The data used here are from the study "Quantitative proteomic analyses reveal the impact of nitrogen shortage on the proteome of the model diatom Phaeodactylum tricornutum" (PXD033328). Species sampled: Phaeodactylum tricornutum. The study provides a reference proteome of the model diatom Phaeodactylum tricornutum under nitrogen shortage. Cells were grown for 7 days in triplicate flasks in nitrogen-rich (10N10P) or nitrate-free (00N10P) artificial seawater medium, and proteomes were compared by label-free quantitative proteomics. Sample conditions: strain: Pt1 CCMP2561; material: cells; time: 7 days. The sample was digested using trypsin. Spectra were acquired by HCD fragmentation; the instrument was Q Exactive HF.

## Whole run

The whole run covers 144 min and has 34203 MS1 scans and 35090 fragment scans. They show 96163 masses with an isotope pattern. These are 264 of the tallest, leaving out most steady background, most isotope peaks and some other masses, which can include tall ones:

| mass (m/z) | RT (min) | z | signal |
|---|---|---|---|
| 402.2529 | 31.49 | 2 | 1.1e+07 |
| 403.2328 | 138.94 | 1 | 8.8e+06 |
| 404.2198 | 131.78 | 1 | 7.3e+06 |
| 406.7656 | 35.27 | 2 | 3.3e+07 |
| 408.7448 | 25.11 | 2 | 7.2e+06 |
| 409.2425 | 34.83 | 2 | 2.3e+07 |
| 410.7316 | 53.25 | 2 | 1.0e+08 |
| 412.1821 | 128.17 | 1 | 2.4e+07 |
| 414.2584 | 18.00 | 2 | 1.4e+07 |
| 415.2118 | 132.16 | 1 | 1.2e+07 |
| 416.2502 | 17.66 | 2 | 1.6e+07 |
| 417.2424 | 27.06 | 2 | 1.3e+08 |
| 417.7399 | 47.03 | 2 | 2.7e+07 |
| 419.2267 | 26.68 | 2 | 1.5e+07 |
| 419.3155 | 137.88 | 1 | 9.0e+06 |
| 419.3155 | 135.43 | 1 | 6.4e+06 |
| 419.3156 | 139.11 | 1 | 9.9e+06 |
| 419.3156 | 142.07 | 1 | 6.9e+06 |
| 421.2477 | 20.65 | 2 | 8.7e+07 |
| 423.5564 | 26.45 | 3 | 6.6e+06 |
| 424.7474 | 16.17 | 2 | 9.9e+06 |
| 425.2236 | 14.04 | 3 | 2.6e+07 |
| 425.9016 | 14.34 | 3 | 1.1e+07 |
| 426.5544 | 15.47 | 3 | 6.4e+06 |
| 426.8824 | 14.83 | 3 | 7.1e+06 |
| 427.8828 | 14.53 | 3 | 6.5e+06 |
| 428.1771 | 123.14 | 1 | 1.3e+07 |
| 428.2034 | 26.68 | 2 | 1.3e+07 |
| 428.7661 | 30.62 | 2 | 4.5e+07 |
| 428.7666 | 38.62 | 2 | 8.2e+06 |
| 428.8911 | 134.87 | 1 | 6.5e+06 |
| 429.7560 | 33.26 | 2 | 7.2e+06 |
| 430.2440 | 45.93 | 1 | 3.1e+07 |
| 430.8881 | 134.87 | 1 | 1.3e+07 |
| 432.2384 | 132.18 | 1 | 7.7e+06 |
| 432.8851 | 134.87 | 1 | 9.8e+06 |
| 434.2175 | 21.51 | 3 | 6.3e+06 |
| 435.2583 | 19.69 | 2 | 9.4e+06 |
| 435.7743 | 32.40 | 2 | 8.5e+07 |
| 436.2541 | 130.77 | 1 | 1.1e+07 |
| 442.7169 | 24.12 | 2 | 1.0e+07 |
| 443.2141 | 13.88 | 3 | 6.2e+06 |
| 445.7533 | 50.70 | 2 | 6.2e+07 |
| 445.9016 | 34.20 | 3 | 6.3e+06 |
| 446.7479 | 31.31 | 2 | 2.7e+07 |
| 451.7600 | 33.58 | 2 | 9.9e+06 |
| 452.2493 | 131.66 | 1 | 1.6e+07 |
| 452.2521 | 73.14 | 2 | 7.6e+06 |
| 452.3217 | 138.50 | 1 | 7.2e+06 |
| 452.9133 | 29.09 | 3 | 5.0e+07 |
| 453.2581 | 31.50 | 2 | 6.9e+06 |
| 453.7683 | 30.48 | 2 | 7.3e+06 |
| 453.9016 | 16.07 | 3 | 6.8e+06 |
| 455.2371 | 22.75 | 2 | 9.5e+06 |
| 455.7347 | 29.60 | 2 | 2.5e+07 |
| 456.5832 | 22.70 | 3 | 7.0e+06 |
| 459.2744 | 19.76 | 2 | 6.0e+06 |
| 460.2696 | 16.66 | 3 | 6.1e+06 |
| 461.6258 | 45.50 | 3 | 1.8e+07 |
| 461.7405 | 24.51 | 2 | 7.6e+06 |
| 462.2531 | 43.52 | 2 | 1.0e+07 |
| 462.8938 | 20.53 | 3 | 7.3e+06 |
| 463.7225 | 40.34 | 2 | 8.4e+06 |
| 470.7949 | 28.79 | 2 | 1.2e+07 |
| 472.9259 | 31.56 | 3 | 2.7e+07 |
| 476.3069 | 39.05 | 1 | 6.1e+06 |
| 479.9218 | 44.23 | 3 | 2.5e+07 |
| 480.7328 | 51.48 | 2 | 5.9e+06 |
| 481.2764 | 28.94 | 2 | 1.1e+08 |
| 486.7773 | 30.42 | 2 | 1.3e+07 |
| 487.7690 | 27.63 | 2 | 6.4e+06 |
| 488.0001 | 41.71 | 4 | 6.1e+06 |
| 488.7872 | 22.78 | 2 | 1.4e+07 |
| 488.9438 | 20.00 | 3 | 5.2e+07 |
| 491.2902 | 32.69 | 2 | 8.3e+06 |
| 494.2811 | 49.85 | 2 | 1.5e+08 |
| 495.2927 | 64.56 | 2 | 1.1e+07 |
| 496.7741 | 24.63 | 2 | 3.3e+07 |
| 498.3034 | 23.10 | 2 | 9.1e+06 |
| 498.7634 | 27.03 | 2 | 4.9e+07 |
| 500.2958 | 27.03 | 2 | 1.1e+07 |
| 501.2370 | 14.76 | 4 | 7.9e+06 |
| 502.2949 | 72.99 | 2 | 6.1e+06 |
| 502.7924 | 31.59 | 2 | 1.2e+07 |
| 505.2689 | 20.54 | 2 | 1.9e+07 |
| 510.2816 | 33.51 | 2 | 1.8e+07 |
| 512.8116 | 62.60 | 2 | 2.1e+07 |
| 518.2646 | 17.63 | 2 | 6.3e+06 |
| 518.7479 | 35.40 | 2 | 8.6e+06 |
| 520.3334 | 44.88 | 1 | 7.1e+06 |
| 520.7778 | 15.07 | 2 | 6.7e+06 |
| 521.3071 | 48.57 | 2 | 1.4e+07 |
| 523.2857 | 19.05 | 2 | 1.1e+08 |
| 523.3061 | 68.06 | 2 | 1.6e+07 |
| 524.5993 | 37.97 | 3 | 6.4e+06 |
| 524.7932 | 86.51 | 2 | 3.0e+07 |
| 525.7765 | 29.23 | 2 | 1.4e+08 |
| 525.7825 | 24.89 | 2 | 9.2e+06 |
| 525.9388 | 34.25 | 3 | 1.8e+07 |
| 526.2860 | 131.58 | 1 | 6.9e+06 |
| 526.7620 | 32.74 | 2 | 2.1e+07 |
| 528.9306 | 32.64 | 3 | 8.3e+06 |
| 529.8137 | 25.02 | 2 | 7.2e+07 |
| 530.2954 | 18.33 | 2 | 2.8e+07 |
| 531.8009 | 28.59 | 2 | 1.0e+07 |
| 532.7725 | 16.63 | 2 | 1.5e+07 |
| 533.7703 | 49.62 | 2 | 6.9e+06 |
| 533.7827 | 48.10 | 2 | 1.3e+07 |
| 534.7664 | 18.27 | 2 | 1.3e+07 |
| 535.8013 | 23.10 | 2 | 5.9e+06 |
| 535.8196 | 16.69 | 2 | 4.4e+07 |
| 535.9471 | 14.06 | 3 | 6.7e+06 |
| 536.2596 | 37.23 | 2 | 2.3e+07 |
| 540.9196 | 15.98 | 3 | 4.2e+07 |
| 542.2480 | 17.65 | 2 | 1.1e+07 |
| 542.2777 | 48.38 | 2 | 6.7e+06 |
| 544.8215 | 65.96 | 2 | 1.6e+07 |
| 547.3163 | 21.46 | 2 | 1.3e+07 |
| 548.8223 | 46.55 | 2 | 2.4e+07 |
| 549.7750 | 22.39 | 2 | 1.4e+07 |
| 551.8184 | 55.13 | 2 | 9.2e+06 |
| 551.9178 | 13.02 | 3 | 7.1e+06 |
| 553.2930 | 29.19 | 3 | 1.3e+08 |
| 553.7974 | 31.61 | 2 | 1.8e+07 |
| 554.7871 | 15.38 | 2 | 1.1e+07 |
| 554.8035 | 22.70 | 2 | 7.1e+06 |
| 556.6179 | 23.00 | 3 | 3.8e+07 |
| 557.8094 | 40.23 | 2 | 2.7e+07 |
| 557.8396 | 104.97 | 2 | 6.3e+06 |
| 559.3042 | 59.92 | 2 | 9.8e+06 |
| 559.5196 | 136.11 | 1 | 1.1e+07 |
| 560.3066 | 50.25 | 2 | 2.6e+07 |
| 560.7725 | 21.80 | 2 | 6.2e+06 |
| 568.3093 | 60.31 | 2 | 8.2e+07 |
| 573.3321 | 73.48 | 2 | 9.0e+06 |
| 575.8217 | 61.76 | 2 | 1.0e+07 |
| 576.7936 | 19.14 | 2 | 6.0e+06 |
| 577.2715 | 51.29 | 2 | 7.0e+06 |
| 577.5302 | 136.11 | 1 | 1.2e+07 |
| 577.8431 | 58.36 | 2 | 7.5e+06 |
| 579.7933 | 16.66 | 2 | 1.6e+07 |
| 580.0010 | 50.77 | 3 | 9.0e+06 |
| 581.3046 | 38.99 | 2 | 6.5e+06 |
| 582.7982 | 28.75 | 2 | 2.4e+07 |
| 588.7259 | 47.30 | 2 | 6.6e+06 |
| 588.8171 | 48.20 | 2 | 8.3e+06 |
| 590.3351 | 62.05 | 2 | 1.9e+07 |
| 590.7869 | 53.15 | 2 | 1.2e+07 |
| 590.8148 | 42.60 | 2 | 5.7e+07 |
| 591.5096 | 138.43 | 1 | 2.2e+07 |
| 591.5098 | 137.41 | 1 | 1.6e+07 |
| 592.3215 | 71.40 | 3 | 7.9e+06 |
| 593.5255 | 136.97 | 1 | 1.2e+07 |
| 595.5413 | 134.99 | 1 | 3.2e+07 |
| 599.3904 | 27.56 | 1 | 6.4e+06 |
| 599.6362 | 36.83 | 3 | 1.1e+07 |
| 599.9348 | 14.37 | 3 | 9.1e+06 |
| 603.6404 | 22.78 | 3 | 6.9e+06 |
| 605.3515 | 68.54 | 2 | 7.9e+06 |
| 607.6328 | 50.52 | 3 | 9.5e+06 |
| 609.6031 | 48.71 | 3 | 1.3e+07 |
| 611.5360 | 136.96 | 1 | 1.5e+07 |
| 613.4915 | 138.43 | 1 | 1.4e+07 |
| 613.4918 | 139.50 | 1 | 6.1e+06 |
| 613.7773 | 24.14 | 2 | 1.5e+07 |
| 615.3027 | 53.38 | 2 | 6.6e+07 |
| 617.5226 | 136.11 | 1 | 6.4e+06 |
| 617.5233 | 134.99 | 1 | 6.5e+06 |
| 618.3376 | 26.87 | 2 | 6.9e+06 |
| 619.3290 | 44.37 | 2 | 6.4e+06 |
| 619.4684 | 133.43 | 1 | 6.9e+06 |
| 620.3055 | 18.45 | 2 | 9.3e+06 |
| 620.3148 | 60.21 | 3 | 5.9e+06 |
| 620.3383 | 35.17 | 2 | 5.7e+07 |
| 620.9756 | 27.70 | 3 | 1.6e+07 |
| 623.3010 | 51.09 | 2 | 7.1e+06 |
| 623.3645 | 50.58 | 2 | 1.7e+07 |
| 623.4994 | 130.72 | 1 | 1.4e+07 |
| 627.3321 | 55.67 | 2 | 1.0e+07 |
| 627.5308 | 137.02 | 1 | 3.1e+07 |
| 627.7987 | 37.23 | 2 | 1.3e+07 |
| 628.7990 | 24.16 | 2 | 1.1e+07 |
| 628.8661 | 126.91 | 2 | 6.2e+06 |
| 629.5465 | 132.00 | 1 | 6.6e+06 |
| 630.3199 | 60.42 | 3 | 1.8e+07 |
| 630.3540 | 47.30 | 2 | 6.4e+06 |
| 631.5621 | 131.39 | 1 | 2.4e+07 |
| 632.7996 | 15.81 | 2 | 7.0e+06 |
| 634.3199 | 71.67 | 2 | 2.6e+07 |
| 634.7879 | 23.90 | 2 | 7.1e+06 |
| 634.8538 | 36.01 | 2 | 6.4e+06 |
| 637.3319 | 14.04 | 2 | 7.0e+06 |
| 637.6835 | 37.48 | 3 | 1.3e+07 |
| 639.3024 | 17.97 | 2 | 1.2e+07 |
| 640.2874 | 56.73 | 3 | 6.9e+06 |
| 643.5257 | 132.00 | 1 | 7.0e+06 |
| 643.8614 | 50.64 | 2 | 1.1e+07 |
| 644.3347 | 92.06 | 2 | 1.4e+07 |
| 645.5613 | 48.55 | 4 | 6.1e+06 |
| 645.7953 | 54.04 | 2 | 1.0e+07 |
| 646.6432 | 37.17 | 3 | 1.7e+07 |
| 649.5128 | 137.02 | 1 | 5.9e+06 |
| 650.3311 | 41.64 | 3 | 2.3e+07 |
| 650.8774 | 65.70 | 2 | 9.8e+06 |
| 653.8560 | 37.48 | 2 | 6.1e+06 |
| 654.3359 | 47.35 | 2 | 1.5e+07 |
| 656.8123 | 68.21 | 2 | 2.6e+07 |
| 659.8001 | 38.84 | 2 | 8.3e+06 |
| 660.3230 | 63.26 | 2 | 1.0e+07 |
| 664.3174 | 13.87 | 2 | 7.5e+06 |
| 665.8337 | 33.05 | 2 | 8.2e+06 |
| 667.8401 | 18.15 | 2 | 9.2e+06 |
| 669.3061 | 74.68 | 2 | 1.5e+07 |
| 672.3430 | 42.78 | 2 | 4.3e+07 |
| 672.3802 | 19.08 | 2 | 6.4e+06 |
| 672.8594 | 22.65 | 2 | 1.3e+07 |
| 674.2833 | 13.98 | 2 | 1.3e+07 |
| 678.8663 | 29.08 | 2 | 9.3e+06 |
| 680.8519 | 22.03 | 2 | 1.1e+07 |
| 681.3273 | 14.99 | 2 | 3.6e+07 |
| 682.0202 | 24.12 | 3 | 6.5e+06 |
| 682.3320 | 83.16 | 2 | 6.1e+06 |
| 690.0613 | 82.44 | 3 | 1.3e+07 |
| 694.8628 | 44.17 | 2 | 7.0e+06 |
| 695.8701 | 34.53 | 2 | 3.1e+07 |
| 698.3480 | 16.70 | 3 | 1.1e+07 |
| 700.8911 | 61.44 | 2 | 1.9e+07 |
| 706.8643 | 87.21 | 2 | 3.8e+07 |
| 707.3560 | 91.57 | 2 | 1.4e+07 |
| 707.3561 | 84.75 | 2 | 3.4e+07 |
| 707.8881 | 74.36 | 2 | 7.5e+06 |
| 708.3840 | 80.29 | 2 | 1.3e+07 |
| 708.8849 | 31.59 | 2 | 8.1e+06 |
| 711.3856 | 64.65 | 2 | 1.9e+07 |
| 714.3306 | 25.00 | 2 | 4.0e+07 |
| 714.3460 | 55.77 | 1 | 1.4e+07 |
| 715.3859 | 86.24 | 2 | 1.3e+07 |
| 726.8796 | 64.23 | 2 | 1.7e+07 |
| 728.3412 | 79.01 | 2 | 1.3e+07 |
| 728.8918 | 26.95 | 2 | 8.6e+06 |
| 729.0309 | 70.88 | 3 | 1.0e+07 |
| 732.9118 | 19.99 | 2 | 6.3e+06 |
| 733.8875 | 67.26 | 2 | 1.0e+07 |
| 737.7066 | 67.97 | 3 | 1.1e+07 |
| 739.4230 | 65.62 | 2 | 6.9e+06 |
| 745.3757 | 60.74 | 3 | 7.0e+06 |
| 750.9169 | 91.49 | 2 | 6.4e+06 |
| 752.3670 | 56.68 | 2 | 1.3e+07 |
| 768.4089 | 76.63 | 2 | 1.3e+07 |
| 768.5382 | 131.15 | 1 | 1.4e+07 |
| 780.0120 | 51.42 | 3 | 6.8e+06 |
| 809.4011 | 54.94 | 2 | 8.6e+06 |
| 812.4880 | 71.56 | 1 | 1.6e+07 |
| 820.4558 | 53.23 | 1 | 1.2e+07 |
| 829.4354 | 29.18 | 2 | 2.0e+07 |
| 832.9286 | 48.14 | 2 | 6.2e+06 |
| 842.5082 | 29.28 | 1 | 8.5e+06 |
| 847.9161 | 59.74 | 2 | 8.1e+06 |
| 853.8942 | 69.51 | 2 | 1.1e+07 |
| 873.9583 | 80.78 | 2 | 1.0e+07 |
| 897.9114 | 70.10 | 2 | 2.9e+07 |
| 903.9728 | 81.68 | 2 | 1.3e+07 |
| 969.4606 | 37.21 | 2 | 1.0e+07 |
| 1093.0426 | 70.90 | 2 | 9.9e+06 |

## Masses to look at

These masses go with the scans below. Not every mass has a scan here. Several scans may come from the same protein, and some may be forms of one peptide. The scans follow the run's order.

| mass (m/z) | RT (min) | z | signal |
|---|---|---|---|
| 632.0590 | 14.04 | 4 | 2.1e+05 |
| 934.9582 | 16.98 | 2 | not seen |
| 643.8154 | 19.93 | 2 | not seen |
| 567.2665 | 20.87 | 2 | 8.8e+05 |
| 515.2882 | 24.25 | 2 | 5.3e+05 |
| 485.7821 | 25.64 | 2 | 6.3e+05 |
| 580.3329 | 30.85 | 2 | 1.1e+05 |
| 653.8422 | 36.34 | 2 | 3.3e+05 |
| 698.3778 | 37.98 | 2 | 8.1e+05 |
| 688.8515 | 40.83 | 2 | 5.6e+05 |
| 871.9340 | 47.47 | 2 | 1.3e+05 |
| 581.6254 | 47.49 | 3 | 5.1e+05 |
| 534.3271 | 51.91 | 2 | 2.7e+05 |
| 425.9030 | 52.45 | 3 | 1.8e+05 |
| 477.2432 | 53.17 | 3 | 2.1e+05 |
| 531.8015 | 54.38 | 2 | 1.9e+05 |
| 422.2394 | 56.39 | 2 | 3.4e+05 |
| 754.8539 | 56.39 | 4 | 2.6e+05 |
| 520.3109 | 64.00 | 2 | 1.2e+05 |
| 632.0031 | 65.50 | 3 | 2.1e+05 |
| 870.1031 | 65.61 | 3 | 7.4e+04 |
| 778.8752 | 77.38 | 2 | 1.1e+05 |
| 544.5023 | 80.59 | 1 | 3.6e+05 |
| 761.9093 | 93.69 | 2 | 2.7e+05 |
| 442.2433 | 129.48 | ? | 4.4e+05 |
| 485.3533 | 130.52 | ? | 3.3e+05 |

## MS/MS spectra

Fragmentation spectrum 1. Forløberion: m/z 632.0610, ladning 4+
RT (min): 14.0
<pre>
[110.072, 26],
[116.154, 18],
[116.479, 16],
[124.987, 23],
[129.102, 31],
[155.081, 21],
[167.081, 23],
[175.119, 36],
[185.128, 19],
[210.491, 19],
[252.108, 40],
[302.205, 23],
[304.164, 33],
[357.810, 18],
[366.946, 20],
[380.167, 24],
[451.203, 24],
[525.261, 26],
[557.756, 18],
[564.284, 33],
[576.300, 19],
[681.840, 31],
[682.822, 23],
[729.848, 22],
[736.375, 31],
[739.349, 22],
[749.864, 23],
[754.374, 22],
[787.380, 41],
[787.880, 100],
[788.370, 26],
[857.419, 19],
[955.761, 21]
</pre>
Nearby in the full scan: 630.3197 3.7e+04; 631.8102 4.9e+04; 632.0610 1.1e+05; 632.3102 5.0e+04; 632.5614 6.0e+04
Annotation:
  110.072 immonium H
  175.119 y1
  185.128 internal AL
  252.108 b2
  304.164 y2
  380.167 b3
  451.203 b4
  525.261 y13(3+)
  564.284 b5
  681.840 y11(2+)
  729.848 y12-H2O(2+)
  736.375 b7
  787.380 y13(2+)
  787.880 y13(2+)+i
Hits:
#1 NHQALTATNPNSSLQDRDKEER picked at isotope +1 (85%)
#2 another sequence or form (15%)

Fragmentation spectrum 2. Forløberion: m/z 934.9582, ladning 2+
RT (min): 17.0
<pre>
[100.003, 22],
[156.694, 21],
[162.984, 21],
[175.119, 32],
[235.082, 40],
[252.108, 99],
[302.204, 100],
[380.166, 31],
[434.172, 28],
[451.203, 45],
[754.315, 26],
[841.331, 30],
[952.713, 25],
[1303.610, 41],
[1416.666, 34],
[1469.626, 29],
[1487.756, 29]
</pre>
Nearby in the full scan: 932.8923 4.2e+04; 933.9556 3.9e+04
Annotation:
  175.119 y1
  235.082 b2-NH3
  252.108 b2
  380.166 b3
  434.172 b4-NH3
  451.203 b4
  1303.610 y12
  1487.756 y14
Hits:
#1 NHQALTATNPNSSLQDR picked at isotope +2 (90%)

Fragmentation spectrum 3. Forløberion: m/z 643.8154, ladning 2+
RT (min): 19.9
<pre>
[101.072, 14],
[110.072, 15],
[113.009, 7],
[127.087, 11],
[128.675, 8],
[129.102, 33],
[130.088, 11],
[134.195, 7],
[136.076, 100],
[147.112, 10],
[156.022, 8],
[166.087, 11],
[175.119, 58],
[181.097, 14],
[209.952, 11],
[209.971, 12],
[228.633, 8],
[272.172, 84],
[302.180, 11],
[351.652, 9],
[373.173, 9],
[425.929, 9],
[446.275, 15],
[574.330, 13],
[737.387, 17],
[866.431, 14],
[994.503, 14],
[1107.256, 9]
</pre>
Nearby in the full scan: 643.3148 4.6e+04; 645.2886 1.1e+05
Annotation:
  101.072 immonium Q
  136.076 immonium Y
  175.119 y1
  446.275 y4
  574.330 y5
  737.387 y6
  866.431 y7
  994.503 y8
Hits:
#1 YQQEYQASIR picked at isotope +1 (99%)

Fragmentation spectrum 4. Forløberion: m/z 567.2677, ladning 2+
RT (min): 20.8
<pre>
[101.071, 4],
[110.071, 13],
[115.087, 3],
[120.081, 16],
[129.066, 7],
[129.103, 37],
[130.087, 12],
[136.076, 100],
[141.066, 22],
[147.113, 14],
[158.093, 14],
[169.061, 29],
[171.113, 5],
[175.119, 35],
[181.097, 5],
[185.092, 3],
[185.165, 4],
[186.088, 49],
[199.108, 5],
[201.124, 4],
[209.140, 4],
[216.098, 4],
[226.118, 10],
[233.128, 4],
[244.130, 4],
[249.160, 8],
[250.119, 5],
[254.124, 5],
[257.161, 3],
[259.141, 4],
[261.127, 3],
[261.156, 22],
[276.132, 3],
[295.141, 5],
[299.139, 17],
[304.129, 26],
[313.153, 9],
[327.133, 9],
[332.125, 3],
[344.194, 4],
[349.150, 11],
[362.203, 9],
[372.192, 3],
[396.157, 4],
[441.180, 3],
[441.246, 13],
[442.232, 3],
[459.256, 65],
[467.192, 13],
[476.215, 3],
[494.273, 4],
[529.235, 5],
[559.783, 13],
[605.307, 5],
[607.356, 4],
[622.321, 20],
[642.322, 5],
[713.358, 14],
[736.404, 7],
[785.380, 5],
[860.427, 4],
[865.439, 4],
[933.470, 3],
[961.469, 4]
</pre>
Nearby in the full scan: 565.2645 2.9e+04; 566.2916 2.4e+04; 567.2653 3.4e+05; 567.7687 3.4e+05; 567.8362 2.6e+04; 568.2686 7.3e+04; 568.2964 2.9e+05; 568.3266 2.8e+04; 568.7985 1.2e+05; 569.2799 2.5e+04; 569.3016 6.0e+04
Annotation:
  129.103 y1-H2O
  130.087 y1-NH3
  136.076 immonium Y
  147.113 y1
  158.093 a2
  169.061 b2-NH3
  171.113 internal PT-CO
  181.097 internal PT-H2O
  186.088 b2
  199.108 internal PT
  216.098 internal TN
  244.130 y2-NH3
  261.156 y2
  295.141 internal PTN-H2O
  299.139 internal YY-CO
  313.153 internal PTN
  327.133 internal YY
  332.125 b3-NH3
  344.194 y3-H2O
  349.150 b3
  362.203 y3
  441.180 internal NYY
  441.246 y4-H2O
  442.232 y4-NH3
  459.256 y4
  476.215 internal YPTN
  622.321 y5
  785.380 y6
Hits:
#1 ANYYYPTNK (99%)

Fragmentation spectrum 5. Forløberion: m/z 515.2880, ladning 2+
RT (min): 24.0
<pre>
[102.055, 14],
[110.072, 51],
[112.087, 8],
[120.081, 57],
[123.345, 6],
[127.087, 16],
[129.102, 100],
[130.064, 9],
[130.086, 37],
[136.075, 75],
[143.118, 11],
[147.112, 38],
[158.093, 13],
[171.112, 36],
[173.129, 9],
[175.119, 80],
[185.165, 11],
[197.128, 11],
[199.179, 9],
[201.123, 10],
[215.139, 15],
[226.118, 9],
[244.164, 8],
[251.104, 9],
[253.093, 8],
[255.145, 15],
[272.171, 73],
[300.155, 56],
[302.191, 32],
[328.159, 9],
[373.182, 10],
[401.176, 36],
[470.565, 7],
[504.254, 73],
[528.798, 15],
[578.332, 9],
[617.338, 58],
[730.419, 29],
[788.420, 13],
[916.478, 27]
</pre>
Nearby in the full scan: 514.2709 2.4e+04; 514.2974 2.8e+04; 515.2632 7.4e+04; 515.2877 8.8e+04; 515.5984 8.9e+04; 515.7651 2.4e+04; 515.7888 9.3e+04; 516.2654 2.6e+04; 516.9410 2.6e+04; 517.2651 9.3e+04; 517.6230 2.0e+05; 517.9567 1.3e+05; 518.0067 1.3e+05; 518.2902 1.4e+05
Annotation:
  102.055 immonium E
  112.087 immonium R-NH3
  143.118 a2
  158.093 y1-NH3
  171.112 b2
  175.119 y1
  300.155 b3
  373.182 y3-NH3
  504.254 y5
  617.338 y6
  730.419 y7
  916.478 y9
Hits:
#1 IGEIIGGSQR (99%)

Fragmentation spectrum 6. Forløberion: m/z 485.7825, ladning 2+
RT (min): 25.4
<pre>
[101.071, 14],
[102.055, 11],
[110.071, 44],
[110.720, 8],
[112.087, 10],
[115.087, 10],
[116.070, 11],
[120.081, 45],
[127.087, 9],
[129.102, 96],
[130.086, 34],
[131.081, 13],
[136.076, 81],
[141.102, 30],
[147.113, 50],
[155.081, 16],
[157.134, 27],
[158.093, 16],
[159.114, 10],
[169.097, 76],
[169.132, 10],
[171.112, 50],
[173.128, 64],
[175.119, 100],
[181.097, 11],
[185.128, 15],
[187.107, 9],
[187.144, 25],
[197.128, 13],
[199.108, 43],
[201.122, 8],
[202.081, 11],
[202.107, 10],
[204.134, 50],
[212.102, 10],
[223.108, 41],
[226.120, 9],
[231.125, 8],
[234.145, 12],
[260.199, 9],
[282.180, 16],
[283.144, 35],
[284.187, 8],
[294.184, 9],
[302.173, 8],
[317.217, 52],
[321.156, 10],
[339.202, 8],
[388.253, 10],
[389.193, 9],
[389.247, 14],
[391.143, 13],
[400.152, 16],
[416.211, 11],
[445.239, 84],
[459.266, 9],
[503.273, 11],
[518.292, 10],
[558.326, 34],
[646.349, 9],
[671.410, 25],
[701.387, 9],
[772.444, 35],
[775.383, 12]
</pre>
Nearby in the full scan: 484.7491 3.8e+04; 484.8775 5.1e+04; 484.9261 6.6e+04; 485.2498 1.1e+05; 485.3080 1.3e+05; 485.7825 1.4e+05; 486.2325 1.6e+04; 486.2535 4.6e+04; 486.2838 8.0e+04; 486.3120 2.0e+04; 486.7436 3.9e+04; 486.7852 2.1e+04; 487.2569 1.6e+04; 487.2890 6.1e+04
Annotation:
  129.102 y1-H2O
  130.086 y1-NH3
  147.113 y1
  171.112 a2
  181.097 b2-H2O
  199.108 b2
  234.145 y2
  445.239 y4
  558.326 y5
  671.410 y6
Hits:
#1 TPTILPNSK (99%)

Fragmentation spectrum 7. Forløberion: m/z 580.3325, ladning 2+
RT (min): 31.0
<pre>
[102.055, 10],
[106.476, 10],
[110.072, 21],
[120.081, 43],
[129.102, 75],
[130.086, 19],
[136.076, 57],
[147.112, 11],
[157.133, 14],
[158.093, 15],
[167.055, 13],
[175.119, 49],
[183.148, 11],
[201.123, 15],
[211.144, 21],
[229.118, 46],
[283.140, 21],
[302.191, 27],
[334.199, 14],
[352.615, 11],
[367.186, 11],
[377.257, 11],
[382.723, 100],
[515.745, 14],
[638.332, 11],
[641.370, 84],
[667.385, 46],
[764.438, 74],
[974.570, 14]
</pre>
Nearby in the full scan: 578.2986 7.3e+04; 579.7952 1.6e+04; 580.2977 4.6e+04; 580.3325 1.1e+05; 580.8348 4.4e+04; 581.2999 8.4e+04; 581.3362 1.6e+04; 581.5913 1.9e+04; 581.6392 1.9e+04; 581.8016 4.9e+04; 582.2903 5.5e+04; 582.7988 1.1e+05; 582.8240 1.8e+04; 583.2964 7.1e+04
Annotation:
  158.093 a2
  175.119 y1
  283.140 b3
  334.199 y7(2+)
  382.723 y8(2+)
  667.385 y7
  764.438 y8
  974.570 y10
Hits:
#1 NAPLPPGAAVPR (85%)
#2 another sequence or form (15%)

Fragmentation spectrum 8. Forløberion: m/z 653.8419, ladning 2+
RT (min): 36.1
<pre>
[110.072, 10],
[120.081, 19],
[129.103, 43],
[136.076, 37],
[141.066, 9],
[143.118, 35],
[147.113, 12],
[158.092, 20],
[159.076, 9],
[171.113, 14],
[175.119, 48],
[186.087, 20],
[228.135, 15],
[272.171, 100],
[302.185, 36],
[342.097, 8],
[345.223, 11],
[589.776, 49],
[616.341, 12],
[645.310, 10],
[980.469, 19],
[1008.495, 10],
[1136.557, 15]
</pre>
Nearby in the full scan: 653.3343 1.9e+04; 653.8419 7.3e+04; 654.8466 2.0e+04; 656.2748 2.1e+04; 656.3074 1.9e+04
Annotation:
  136.076 immonium Y
  143.118 a2
  158.092 y1-NH3
  171.113 b2
  175.119 y1
  228.135 b3
  345.223 y3
  616.341 y6
  980.469 y9
  1136.557 y11
Hits:
#1 AVGVSNYGVDAVR (99%)

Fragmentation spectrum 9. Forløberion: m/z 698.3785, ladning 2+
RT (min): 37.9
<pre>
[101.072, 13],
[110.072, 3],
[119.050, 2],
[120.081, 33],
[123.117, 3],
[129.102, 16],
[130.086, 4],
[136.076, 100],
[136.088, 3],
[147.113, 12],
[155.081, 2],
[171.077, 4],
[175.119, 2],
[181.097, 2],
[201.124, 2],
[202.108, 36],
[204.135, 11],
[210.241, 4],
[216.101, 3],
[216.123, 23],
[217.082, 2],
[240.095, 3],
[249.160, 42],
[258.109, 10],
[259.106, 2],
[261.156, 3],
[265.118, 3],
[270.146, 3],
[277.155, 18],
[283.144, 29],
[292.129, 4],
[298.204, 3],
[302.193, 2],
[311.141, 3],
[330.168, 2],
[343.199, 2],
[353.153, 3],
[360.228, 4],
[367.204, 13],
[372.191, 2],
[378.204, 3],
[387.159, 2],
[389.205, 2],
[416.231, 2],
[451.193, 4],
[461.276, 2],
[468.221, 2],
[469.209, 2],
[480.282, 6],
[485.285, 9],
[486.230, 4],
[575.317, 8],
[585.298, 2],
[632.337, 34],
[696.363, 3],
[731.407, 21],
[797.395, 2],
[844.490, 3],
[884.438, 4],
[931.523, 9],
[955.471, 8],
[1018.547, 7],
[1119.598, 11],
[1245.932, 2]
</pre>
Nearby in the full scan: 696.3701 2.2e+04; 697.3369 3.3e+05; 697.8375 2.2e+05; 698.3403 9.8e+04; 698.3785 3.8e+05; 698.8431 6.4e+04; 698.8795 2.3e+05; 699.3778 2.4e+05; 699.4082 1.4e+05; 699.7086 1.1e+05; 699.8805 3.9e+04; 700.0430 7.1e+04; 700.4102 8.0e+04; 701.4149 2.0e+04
Annotation:
  129.102 y1-H2O
  130.086 y1-NH3
  136.076 immonium Y
  147.113 y1
  201.124 internal SL
  249.160 a2
  265.118 internal YT
  277.155 b2
  343.199 y3-NH3
  360.228 y3
  372.191 internal GTNV
  378.204 b3
  389.205 internal TSSL
  461.276 y4
  575.317 y6
  632.337 y7
  731.407 y8
  844.490 y9
  931.523 y10
  1018.547 y11
  1119.598 y12
Hits:
#1 LYTSSLVGGGTNVK (99%)

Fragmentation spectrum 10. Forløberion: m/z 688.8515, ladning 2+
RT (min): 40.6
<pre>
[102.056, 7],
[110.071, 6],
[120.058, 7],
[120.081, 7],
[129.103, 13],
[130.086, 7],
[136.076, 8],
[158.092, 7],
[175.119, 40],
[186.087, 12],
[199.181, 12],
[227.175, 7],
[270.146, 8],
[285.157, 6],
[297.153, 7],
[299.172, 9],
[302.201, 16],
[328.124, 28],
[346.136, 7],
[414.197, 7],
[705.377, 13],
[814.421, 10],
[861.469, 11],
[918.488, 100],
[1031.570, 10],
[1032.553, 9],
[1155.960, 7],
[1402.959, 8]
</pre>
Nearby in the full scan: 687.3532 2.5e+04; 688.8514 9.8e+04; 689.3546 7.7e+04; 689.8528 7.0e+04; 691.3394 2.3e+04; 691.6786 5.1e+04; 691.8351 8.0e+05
Annotation:
  158.092 y1-NH3
  175.119 y1
  328.124 b4-H2O
  346.136 b4
  705.377 y6
  861.469 y8
  918.488 y9
  1031.570 y10
Hits:
#1 SGNSIGGVVTC(+57.02)VAR (90%)

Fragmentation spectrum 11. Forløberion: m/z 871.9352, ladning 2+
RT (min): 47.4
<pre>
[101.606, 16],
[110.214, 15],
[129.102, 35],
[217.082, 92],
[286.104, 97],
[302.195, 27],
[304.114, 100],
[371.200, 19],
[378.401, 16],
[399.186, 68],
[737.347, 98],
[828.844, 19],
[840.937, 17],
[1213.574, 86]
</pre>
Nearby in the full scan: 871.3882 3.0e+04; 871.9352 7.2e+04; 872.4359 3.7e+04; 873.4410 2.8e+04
Annotation:
  129.102 y1-H2O
  217.082 b2
  286.104 b3-H2O
  304.114 b3
  399.186 b4-H2O
  737.347 y6
  1213.574 y11
Hits:
#1 SESLIGGFSKPYDQSK (90%)

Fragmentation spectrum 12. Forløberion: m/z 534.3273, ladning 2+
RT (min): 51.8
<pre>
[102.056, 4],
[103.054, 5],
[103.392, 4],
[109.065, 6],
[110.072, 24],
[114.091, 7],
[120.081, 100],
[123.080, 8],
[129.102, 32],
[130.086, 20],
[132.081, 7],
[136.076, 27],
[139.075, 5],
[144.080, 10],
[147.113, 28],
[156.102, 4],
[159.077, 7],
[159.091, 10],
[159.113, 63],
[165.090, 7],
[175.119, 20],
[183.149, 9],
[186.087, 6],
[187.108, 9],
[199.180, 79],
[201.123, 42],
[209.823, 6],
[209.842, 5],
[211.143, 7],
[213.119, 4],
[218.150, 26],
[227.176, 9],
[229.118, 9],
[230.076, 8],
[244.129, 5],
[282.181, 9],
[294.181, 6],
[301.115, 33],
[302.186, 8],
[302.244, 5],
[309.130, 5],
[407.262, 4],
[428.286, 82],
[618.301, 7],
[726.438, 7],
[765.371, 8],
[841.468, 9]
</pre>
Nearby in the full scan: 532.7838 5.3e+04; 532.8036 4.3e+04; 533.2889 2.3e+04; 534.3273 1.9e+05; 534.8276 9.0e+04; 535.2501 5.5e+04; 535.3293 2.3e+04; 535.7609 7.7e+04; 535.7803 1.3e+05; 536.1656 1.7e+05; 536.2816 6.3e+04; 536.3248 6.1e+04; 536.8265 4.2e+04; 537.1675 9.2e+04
Annotation:
  129.102 y1-H2O
  130.086 y1-NH3
  147.113 y1
  186.087 internal GGA
  199.180 a2
  201.123 y2-NH3
  218.150 y2
  227.176 b2
  230.076 internal DGG
  282.181 internal AIP
  301.115 internal DGGA
  428.286 y4
  841.468 y9
Hits:
#1 LLDGGAIPIAK (99%)

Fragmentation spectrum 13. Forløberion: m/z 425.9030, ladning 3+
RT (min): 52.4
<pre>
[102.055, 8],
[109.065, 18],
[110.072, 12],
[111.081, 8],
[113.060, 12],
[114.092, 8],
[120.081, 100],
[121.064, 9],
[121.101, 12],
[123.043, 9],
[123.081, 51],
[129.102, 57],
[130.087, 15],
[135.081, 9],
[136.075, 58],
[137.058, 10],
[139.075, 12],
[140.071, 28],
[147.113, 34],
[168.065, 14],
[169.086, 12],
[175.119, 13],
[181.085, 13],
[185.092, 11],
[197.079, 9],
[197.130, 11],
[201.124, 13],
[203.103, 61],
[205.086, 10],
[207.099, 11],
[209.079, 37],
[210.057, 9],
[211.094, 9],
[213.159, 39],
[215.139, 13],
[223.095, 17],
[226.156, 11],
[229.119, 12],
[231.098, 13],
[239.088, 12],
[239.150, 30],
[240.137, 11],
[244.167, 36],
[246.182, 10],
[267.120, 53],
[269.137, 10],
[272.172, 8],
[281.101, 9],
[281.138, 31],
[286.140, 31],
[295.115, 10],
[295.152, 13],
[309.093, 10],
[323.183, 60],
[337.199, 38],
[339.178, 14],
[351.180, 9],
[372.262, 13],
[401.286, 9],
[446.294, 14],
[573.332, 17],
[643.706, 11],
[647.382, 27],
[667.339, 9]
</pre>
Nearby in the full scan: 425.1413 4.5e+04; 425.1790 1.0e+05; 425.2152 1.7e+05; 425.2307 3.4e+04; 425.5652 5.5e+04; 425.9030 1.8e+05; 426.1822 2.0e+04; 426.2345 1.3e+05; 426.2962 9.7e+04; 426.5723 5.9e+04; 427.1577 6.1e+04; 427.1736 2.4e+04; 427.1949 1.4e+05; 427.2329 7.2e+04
Annotation:
  102.055 immonium E
  120.081 immonium F
  129.102 y1-H2O
  130.087 y1-NH3
  147.113 y1
  203.103 a2
  226.156 y2-H2O
  231.098 b2
  244.167 y2
  286.140 internal LGD
  372.262 y3
  647.382 y5
Hits:
#1 TELGDLFQKPK (80%)
#2 another sequence or form (20%)

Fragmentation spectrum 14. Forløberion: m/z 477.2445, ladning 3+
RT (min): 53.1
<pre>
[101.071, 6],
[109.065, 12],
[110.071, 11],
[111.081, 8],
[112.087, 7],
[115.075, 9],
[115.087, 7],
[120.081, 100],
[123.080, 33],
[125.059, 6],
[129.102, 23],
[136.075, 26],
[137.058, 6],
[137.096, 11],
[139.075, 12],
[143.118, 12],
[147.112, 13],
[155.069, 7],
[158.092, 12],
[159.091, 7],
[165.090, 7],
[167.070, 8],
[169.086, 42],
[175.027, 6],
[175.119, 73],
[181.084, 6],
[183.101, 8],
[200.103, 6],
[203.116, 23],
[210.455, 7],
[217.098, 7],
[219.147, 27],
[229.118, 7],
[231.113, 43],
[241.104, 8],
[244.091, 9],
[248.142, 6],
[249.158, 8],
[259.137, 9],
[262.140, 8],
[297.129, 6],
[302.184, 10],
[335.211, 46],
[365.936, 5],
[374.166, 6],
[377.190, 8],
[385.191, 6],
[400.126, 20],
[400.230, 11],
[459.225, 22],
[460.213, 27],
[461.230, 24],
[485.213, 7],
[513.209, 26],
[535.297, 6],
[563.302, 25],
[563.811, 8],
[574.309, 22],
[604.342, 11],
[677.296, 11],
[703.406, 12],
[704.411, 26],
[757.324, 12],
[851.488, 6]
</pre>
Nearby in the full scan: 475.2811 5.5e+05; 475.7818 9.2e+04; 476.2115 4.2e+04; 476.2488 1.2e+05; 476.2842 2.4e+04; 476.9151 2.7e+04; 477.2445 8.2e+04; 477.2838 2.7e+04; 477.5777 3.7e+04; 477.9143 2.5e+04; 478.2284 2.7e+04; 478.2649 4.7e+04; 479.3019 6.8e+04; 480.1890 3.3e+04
Annotation:
  101.071 immonium Q
  110.071 immonium H
  120.081 immonium F
  129.102 y1-H2O
  147.112 y1
  262.140 y2
  400.126 b3
  461.230 y4
  485.213 a4
  513.209 b4
  574.309 y5
  757.324 b6
Hits:
#1 M(+15.99)DHLPFVIAQDK (75%)
#2 another sequence or form (25%)

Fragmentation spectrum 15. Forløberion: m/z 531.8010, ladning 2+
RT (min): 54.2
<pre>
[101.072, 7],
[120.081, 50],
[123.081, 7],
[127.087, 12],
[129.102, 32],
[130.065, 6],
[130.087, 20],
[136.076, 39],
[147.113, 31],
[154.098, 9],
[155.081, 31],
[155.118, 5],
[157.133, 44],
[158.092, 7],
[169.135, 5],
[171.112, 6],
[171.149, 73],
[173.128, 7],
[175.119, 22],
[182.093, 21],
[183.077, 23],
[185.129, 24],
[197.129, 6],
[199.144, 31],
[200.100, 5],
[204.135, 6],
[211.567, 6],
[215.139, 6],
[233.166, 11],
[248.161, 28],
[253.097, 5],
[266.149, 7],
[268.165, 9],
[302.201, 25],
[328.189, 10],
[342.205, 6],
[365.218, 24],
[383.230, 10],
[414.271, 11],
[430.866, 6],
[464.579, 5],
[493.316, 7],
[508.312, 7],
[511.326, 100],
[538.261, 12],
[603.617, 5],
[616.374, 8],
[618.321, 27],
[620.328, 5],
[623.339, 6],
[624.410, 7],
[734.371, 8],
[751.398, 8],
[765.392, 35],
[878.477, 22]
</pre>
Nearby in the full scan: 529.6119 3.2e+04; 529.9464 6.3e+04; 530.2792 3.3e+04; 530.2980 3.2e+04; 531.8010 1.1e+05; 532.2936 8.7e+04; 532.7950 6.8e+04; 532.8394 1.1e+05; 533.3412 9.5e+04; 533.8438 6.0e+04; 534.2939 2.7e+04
Annotation:
  101.072 immonium Q
  120.081 immonium F
  157.133 a2
  158.092 y1-NH3
  175.119 y1
  185.129 b2
  618.321 y5
  765.392 y6
  878.477 y7
Hits:
#1 AILFEVQSR (95%)

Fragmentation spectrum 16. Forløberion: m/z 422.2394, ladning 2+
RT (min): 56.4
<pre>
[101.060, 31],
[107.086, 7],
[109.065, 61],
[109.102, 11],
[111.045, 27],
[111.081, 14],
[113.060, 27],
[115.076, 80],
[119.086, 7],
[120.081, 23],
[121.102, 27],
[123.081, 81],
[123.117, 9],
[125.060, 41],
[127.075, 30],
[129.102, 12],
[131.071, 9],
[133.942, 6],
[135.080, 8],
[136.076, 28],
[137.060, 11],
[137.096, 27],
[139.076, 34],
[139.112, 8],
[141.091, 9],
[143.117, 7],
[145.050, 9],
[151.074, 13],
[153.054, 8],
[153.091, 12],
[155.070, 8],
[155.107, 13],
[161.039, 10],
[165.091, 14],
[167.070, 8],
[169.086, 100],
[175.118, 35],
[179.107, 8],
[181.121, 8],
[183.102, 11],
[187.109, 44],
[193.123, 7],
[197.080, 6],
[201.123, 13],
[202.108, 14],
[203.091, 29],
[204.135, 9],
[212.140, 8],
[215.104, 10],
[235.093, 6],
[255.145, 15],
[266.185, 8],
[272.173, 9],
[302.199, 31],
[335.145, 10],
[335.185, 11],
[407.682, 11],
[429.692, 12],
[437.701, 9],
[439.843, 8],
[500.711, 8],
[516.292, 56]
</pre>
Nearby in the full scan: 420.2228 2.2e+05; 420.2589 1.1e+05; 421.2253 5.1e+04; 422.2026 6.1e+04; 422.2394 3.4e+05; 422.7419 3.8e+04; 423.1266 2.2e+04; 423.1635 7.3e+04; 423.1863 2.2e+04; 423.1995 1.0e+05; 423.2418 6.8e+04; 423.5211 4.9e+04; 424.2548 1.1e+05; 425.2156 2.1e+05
Annotation:
  120.081 immonium F
  175.118 y1
  187.109 a2
  215.104 b2
  255.145 y2-NH3
  272.173 y2
  516.292 y4
Hits:
#1 DVIPFPR (55%)
#2 another sequence or form (45%)

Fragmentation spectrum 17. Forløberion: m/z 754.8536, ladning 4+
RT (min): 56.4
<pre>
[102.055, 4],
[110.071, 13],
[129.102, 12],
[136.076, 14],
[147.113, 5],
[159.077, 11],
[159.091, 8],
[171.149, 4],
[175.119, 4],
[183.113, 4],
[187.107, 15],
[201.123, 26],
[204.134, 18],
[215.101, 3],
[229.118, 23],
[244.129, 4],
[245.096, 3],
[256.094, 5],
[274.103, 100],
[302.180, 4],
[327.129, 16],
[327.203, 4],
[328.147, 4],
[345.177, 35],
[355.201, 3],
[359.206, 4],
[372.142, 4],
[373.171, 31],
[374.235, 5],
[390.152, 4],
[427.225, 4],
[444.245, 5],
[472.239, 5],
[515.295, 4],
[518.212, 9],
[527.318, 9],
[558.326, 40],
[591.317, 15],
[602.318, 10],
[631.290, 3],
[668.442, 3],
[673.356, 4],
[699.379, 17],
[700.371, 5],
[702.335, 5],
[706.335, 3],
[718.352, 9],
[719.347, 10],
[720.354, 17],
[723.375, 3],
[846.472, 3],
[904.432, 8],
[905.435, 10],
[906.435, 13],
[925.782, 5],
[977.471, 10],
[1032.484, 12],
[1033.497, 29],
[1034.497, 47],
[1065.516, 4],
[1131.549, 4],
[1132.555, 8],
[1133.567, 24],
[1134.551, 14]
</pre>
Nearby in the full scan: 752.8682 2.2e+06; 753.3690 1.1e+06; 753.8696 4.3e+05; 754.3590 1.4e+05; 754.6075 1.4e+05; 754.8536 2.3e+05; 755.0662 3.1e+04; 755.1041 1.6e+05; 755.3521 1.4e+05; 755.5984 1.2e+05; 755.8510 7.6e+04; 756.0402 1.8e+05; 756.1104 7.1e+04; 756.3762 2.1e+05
Annotation:
  102.055 immonium E
  110.071 immonium H
  129.102 y1-H2O
  136.076 immonium Y
  147.113 y1
  372.142 b3-H2O
  390.152 b3
  444.245 y4-NH3
  518.212 b4
  631.290 b5
  846.472 y8
Hits:
#1 DHHQIYDDEPTM(+15.99)YGSLLHATNVQSVK picked at isotope +2 (60%)
#2 another sequence or form (40%)

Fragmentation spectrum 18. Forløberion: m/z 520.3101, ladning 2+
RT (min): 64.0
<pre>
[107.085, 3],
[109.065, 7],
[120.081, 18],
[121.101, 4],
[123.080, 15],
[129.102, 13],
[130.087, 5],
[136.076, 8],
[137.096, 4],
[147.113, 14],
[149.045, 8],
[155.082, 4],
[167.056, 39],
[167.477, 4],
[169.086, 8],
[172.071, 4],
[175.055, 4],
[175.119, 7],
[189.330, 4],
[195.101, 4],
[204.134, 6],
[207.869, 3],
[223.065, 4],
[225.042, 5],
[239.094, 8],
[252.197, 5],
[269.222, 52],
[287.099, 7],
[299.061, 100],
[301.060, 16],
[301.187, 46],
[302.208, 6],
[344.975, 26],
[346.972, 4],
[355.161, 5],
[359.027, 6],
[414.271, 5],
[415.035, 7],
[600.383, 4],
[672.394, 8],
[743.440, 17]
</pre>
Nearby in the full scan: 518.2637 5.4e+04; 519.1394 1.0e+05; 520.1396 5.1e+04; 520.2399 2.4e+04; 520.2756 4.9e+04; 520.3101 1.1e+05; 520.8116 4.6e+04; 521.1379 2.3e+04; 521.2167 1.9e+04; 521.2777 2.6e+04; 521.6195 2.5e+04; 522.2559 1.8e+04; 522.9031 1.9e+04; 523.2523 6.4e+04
Annotation:
  129.102 y1-H2O
  130.087 y1-NH3
  147.113 y1
  172.071 b3
  204.134 y2
  287.099 b4
  301.187 y3
  414.271 y4
Hits:
#1 GGGDLLLLPGK (99%)

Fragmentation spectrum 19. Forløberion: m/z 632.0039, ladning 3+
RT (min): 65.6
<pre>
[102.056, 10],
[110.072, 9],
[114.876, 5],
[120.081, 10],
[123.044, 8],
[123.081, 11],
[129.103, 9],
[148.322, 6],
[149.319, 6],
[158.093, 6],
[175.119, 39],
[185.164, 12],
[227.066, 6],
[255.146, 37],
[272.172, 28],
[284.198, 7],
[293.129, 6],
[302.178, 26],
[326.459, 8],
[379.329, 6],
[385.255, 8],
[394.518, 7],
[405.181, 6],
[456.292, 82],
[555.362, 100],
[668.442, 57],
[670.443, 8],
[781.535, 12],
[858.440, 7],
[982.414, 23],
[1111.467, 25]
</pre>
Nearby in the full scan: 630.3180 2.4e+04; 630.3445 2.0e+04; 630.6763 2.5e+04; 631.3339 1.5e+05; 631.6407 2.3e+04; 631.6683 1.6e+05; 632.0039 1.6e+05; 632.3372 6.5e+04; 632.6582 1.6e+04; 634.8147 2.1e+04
Annotation:
  102.056 immonium E
  110.072 immonium H
  158.093 y1-NH3
  175.119 y1
  255.146 y2-NH3
  272.172 y2
  284.198 internal LVA
  385.255 y3
  456.292 y4
  555.362 y5
  668.442 y6
  781.535 y7
  982.414 b10
  1111.467 b11
Hits:
#1 LGSHTGGQEDELLVALPR picked at isotope +2 (90%)

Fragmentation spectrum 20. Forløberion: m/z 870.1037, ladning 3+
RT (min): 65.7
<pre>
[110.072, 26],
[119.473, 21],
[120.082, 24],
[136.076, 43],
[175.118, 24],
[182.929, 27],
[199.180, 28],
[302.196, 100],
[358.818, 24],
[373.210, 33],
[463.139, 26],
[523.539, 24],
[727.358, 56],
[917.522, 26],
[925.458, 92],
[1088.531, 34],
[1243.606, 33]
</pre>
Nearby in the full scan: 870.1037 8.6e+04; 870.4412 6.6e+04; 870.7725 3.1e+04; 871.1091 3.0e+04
Annotation:
  110.072 immonium H
  136.076 immonium Y
  373.210 y3
  727.358 y7
  917.522 b9
  925.458 y9
  1088.531 y10
Hits:
#1 ITVHANPLADEM(+15.99)IVYPTPEGAPEK (60%)
#2 another sequence or form (40%)

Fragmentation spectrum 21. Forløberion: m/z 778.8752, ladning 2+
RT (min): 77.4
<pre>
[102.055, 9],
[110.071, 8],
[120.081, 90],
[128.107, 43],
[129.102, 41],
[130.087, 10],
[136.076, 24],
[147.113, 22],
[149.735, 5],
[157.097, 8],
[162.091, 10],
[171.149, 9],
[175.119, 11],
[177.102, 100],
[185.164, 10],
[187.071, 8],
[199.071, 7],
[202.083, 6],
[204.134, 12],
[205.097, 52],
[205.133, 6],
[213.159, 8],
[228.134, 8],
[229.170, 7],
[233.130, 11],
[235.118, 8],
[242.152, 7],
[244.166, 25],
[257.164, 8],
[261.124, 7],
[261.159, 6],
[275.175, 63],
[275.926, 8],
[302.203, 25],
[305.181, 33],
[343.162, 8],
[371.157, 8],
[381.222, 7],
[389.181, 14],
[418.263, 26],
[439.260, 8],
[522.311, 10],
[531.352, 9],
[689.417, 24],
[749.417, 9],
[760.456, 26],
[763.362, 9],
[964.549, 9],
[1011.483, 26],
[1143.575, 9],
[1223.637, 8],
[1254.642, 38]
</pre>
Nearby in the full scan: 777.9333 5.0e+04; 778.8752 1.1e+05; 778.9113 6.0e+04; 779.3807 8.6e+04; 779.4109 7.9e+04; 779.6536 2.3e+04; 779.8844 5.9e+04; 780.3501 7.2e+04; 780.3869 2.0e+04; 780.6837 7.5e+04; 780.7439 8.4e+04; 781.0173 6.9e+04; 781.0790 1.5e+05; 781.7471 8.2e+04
Annotation:
  102.055 immonium E
  120.081 immonium F
  129.102 y1-H2O
  130.087 y1-NH3
  147.113 y1
  177.102 a2
  204.134 y2
  205.097 b2
  305.181 y3
  418.263 y4
  531.352 y5
  689.417 y7
  760.456 y8
  964.549 y10
  1223.637 y13
Hits:
#1 GFESGDGFAGTLLTGK (90%)

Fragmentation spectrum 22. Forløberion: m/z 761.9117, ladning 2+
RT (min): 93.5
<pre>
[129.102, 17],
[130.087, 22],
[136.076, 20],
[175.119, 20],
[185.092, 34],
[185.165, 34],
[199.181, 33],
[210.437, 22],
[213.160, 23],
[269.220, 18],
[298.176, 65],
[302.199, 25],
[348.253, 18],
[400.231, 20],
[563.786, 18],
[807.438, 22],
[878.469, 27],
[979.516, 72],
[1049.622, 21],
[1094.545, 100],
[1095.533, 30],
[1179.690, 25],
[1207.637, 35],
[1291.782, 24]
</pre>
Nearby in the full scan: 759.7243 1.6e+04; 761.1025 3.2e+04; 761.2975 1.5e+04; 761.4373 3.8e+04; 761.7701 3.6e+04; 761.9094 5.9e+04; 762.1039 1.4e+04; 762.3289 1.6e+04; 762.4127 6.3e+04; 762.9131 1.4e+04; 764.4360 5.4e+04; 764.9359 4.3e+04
Annotation:
  136.076 immonium Y
  175.119 y1
  185.092 b2-H2O
  298.176 b3-H2O
  807.438 y7
  878.469 y8
  979.516 y9
  1094.545 y10
  1207.637 y11
Hits:
#1 TTLLDTAELYGLGR (90%)

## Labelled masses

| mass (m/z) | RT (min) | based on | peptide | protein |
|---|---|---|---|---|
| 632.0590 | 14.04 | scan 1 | NHQALTATNPNSSLQDRDKEER picked at isotope +1 | Uncharacterized protein (A0A8J9TWK2) |
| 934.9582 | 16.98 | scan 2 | NHQALTATNPNSSLQDR picked at isotope +2 | Uncharacterized protein (A0A8J9TWK2) |
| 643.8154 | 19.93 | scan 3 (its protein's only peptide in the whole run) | YQQEYQASIR picked at isotope +1 | Acetyl-coenzyme A synthetase (B7S3P0) (rests on one peptide) |
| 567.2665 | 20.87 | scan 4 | ANYYYPTNK | Uncharacterized protein (A0A8J9SYU9) |
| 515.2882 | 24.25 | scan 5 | IGEIIGGSQR | Aminoacyl-tRNA synthetase class II (D/K/N) domain-containing protein (A0A8J9SUG6) |
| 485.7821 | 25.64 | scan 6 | TPTILPNSK | Uncharacterized protein (A0A8J9TWK2) |
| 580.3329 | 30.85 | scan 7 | NAPLPPGAAVPR | Uncharacterized protein (A0A8J9S1Z0) |
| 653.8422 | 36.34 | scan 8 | AVGVSNYGVDAVR | NADP-dependent oxidoreductase domain-containing protein (B7GBV3) |
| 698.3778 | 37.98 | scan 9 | LYTSSLVGGGTNVK | Uncharacterized protein (A0A8J9SYU9) |
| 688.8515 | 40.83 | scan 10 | SGNSIGGVVTC(+57.02)VAR | Chorismate synthase (A0A8J9X4I6) |
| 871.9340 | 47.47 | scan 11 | SESLIGGFSKPYDQSK | NADP-dependent oxidoreductase domain-containing protein (B7GBV3) |
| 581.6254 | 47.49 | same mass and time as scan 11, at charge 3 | SESLIGGFSKPYDQSK | NADP-dependent oxidoreductase domain-containing protein (B7GBV3) |
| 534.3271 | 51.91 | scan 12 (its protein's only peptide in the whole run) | LLDGGAIPIAK | Amidase domain-containing protein (A0A8J9SJV7) (rests on one peptide) |
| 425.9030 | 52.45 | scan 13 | TELGDLFQKPK (uncertain) | Uncharacterized protein (A0A8J9S1Z0), if the peptide is right |
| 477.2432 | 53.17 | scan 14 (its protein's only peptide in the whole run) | M(+15.99)DHLPFVIAQDK (uncertain) | Phytanoyl-CoA dioxygenase family protein (B7G2B1), if the peptide is right (rests on one peptide) |
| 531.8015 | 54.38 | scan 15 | AILFEVQSR | Coatomer subunit alpha (B7G4Z7) |
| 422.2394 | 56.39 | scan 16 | DVIPFPR (uncertain) | Aminoacyl-tRNA synthetase class II (D/K/N) domain-containing protein (A0A8J9SUG6), if the peptide is right |
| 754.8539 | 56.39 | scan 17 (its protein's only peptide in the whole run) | DHHQIYDDEPTM(+15.99)YGSLLHATNVQSVK picked at isotope +2 (uncertain) | Amidase domain-containing protein (A0A8J9SJV7), if the peptide is right (rests on one peptide) |
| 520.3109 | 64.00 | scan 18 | GGGDLLLLPGK | Uncharacterized protein (A0A8J9S1Z0) |
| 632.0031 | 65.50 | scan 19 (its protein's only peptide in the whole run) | LGSHTGGQEDELLVALPR picked at isotope +2 | EF-hand domain-containing protein (B7G3D3) (rests on one peptide) |
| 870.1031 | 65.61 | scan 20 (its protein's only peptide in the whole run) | ITVHANPLADEM(+15.99)IVYPTPEGAPEK (uncertain) | Peptidyl-prolyl cis-trans isomerase (B7GAH5), if the peptide is right (rests on one peptide) |
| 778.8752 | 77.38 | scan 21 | GFESGDGFAGTLLTGK | Chorismate synthase (A0A8J9X4I6) |
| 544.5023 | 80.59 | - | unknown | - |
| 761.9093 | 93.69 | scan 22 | TTLLDTAELYGLGR | NADP-dependent oxidoreductase domain-containing protein (B7GBV3) |
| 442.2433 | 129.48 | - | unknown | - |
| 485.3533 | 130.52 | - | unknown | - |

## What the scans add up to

- Scans 1, 2 and 6: 3 peptides of Uncharacterized protein (PTTT1_LOCUS45520, A0A8J9TWK2). These scans cover residues 52-60 and 84-105 of its 131 residues.
- Scans 4 and 9: 2 peptides of Uncharacterized protein (PTTT1_LOCUS29836, A0A8J9SYU9). These scans cover residues 107-115 and 161-174 of its 281 residues.
- Scans 7 and 18: 2 peptides of Uncharacterized protein (PTTT1_LOCUS9829, A0A8J9S1Z0). These scans cover residues 19-30 and 35-45 of its 473 residues. Scan 13 may belong here too.
- Scans 8, 11 and 22: 3 peptides of NADP-dependent oxidoreductase domain-containing protein (PHATRDRAFT_49777, B7GBV3). These scans cover residues 135-164 and 229-241 of its 418 residues.
- Scans 10 and 21: 2 peptides of Chorismate synthase (PTTT1_LOCUS28382, A0A8J9X4I6). These scans cover residues 230-243 and 273-288 of its 339 residues.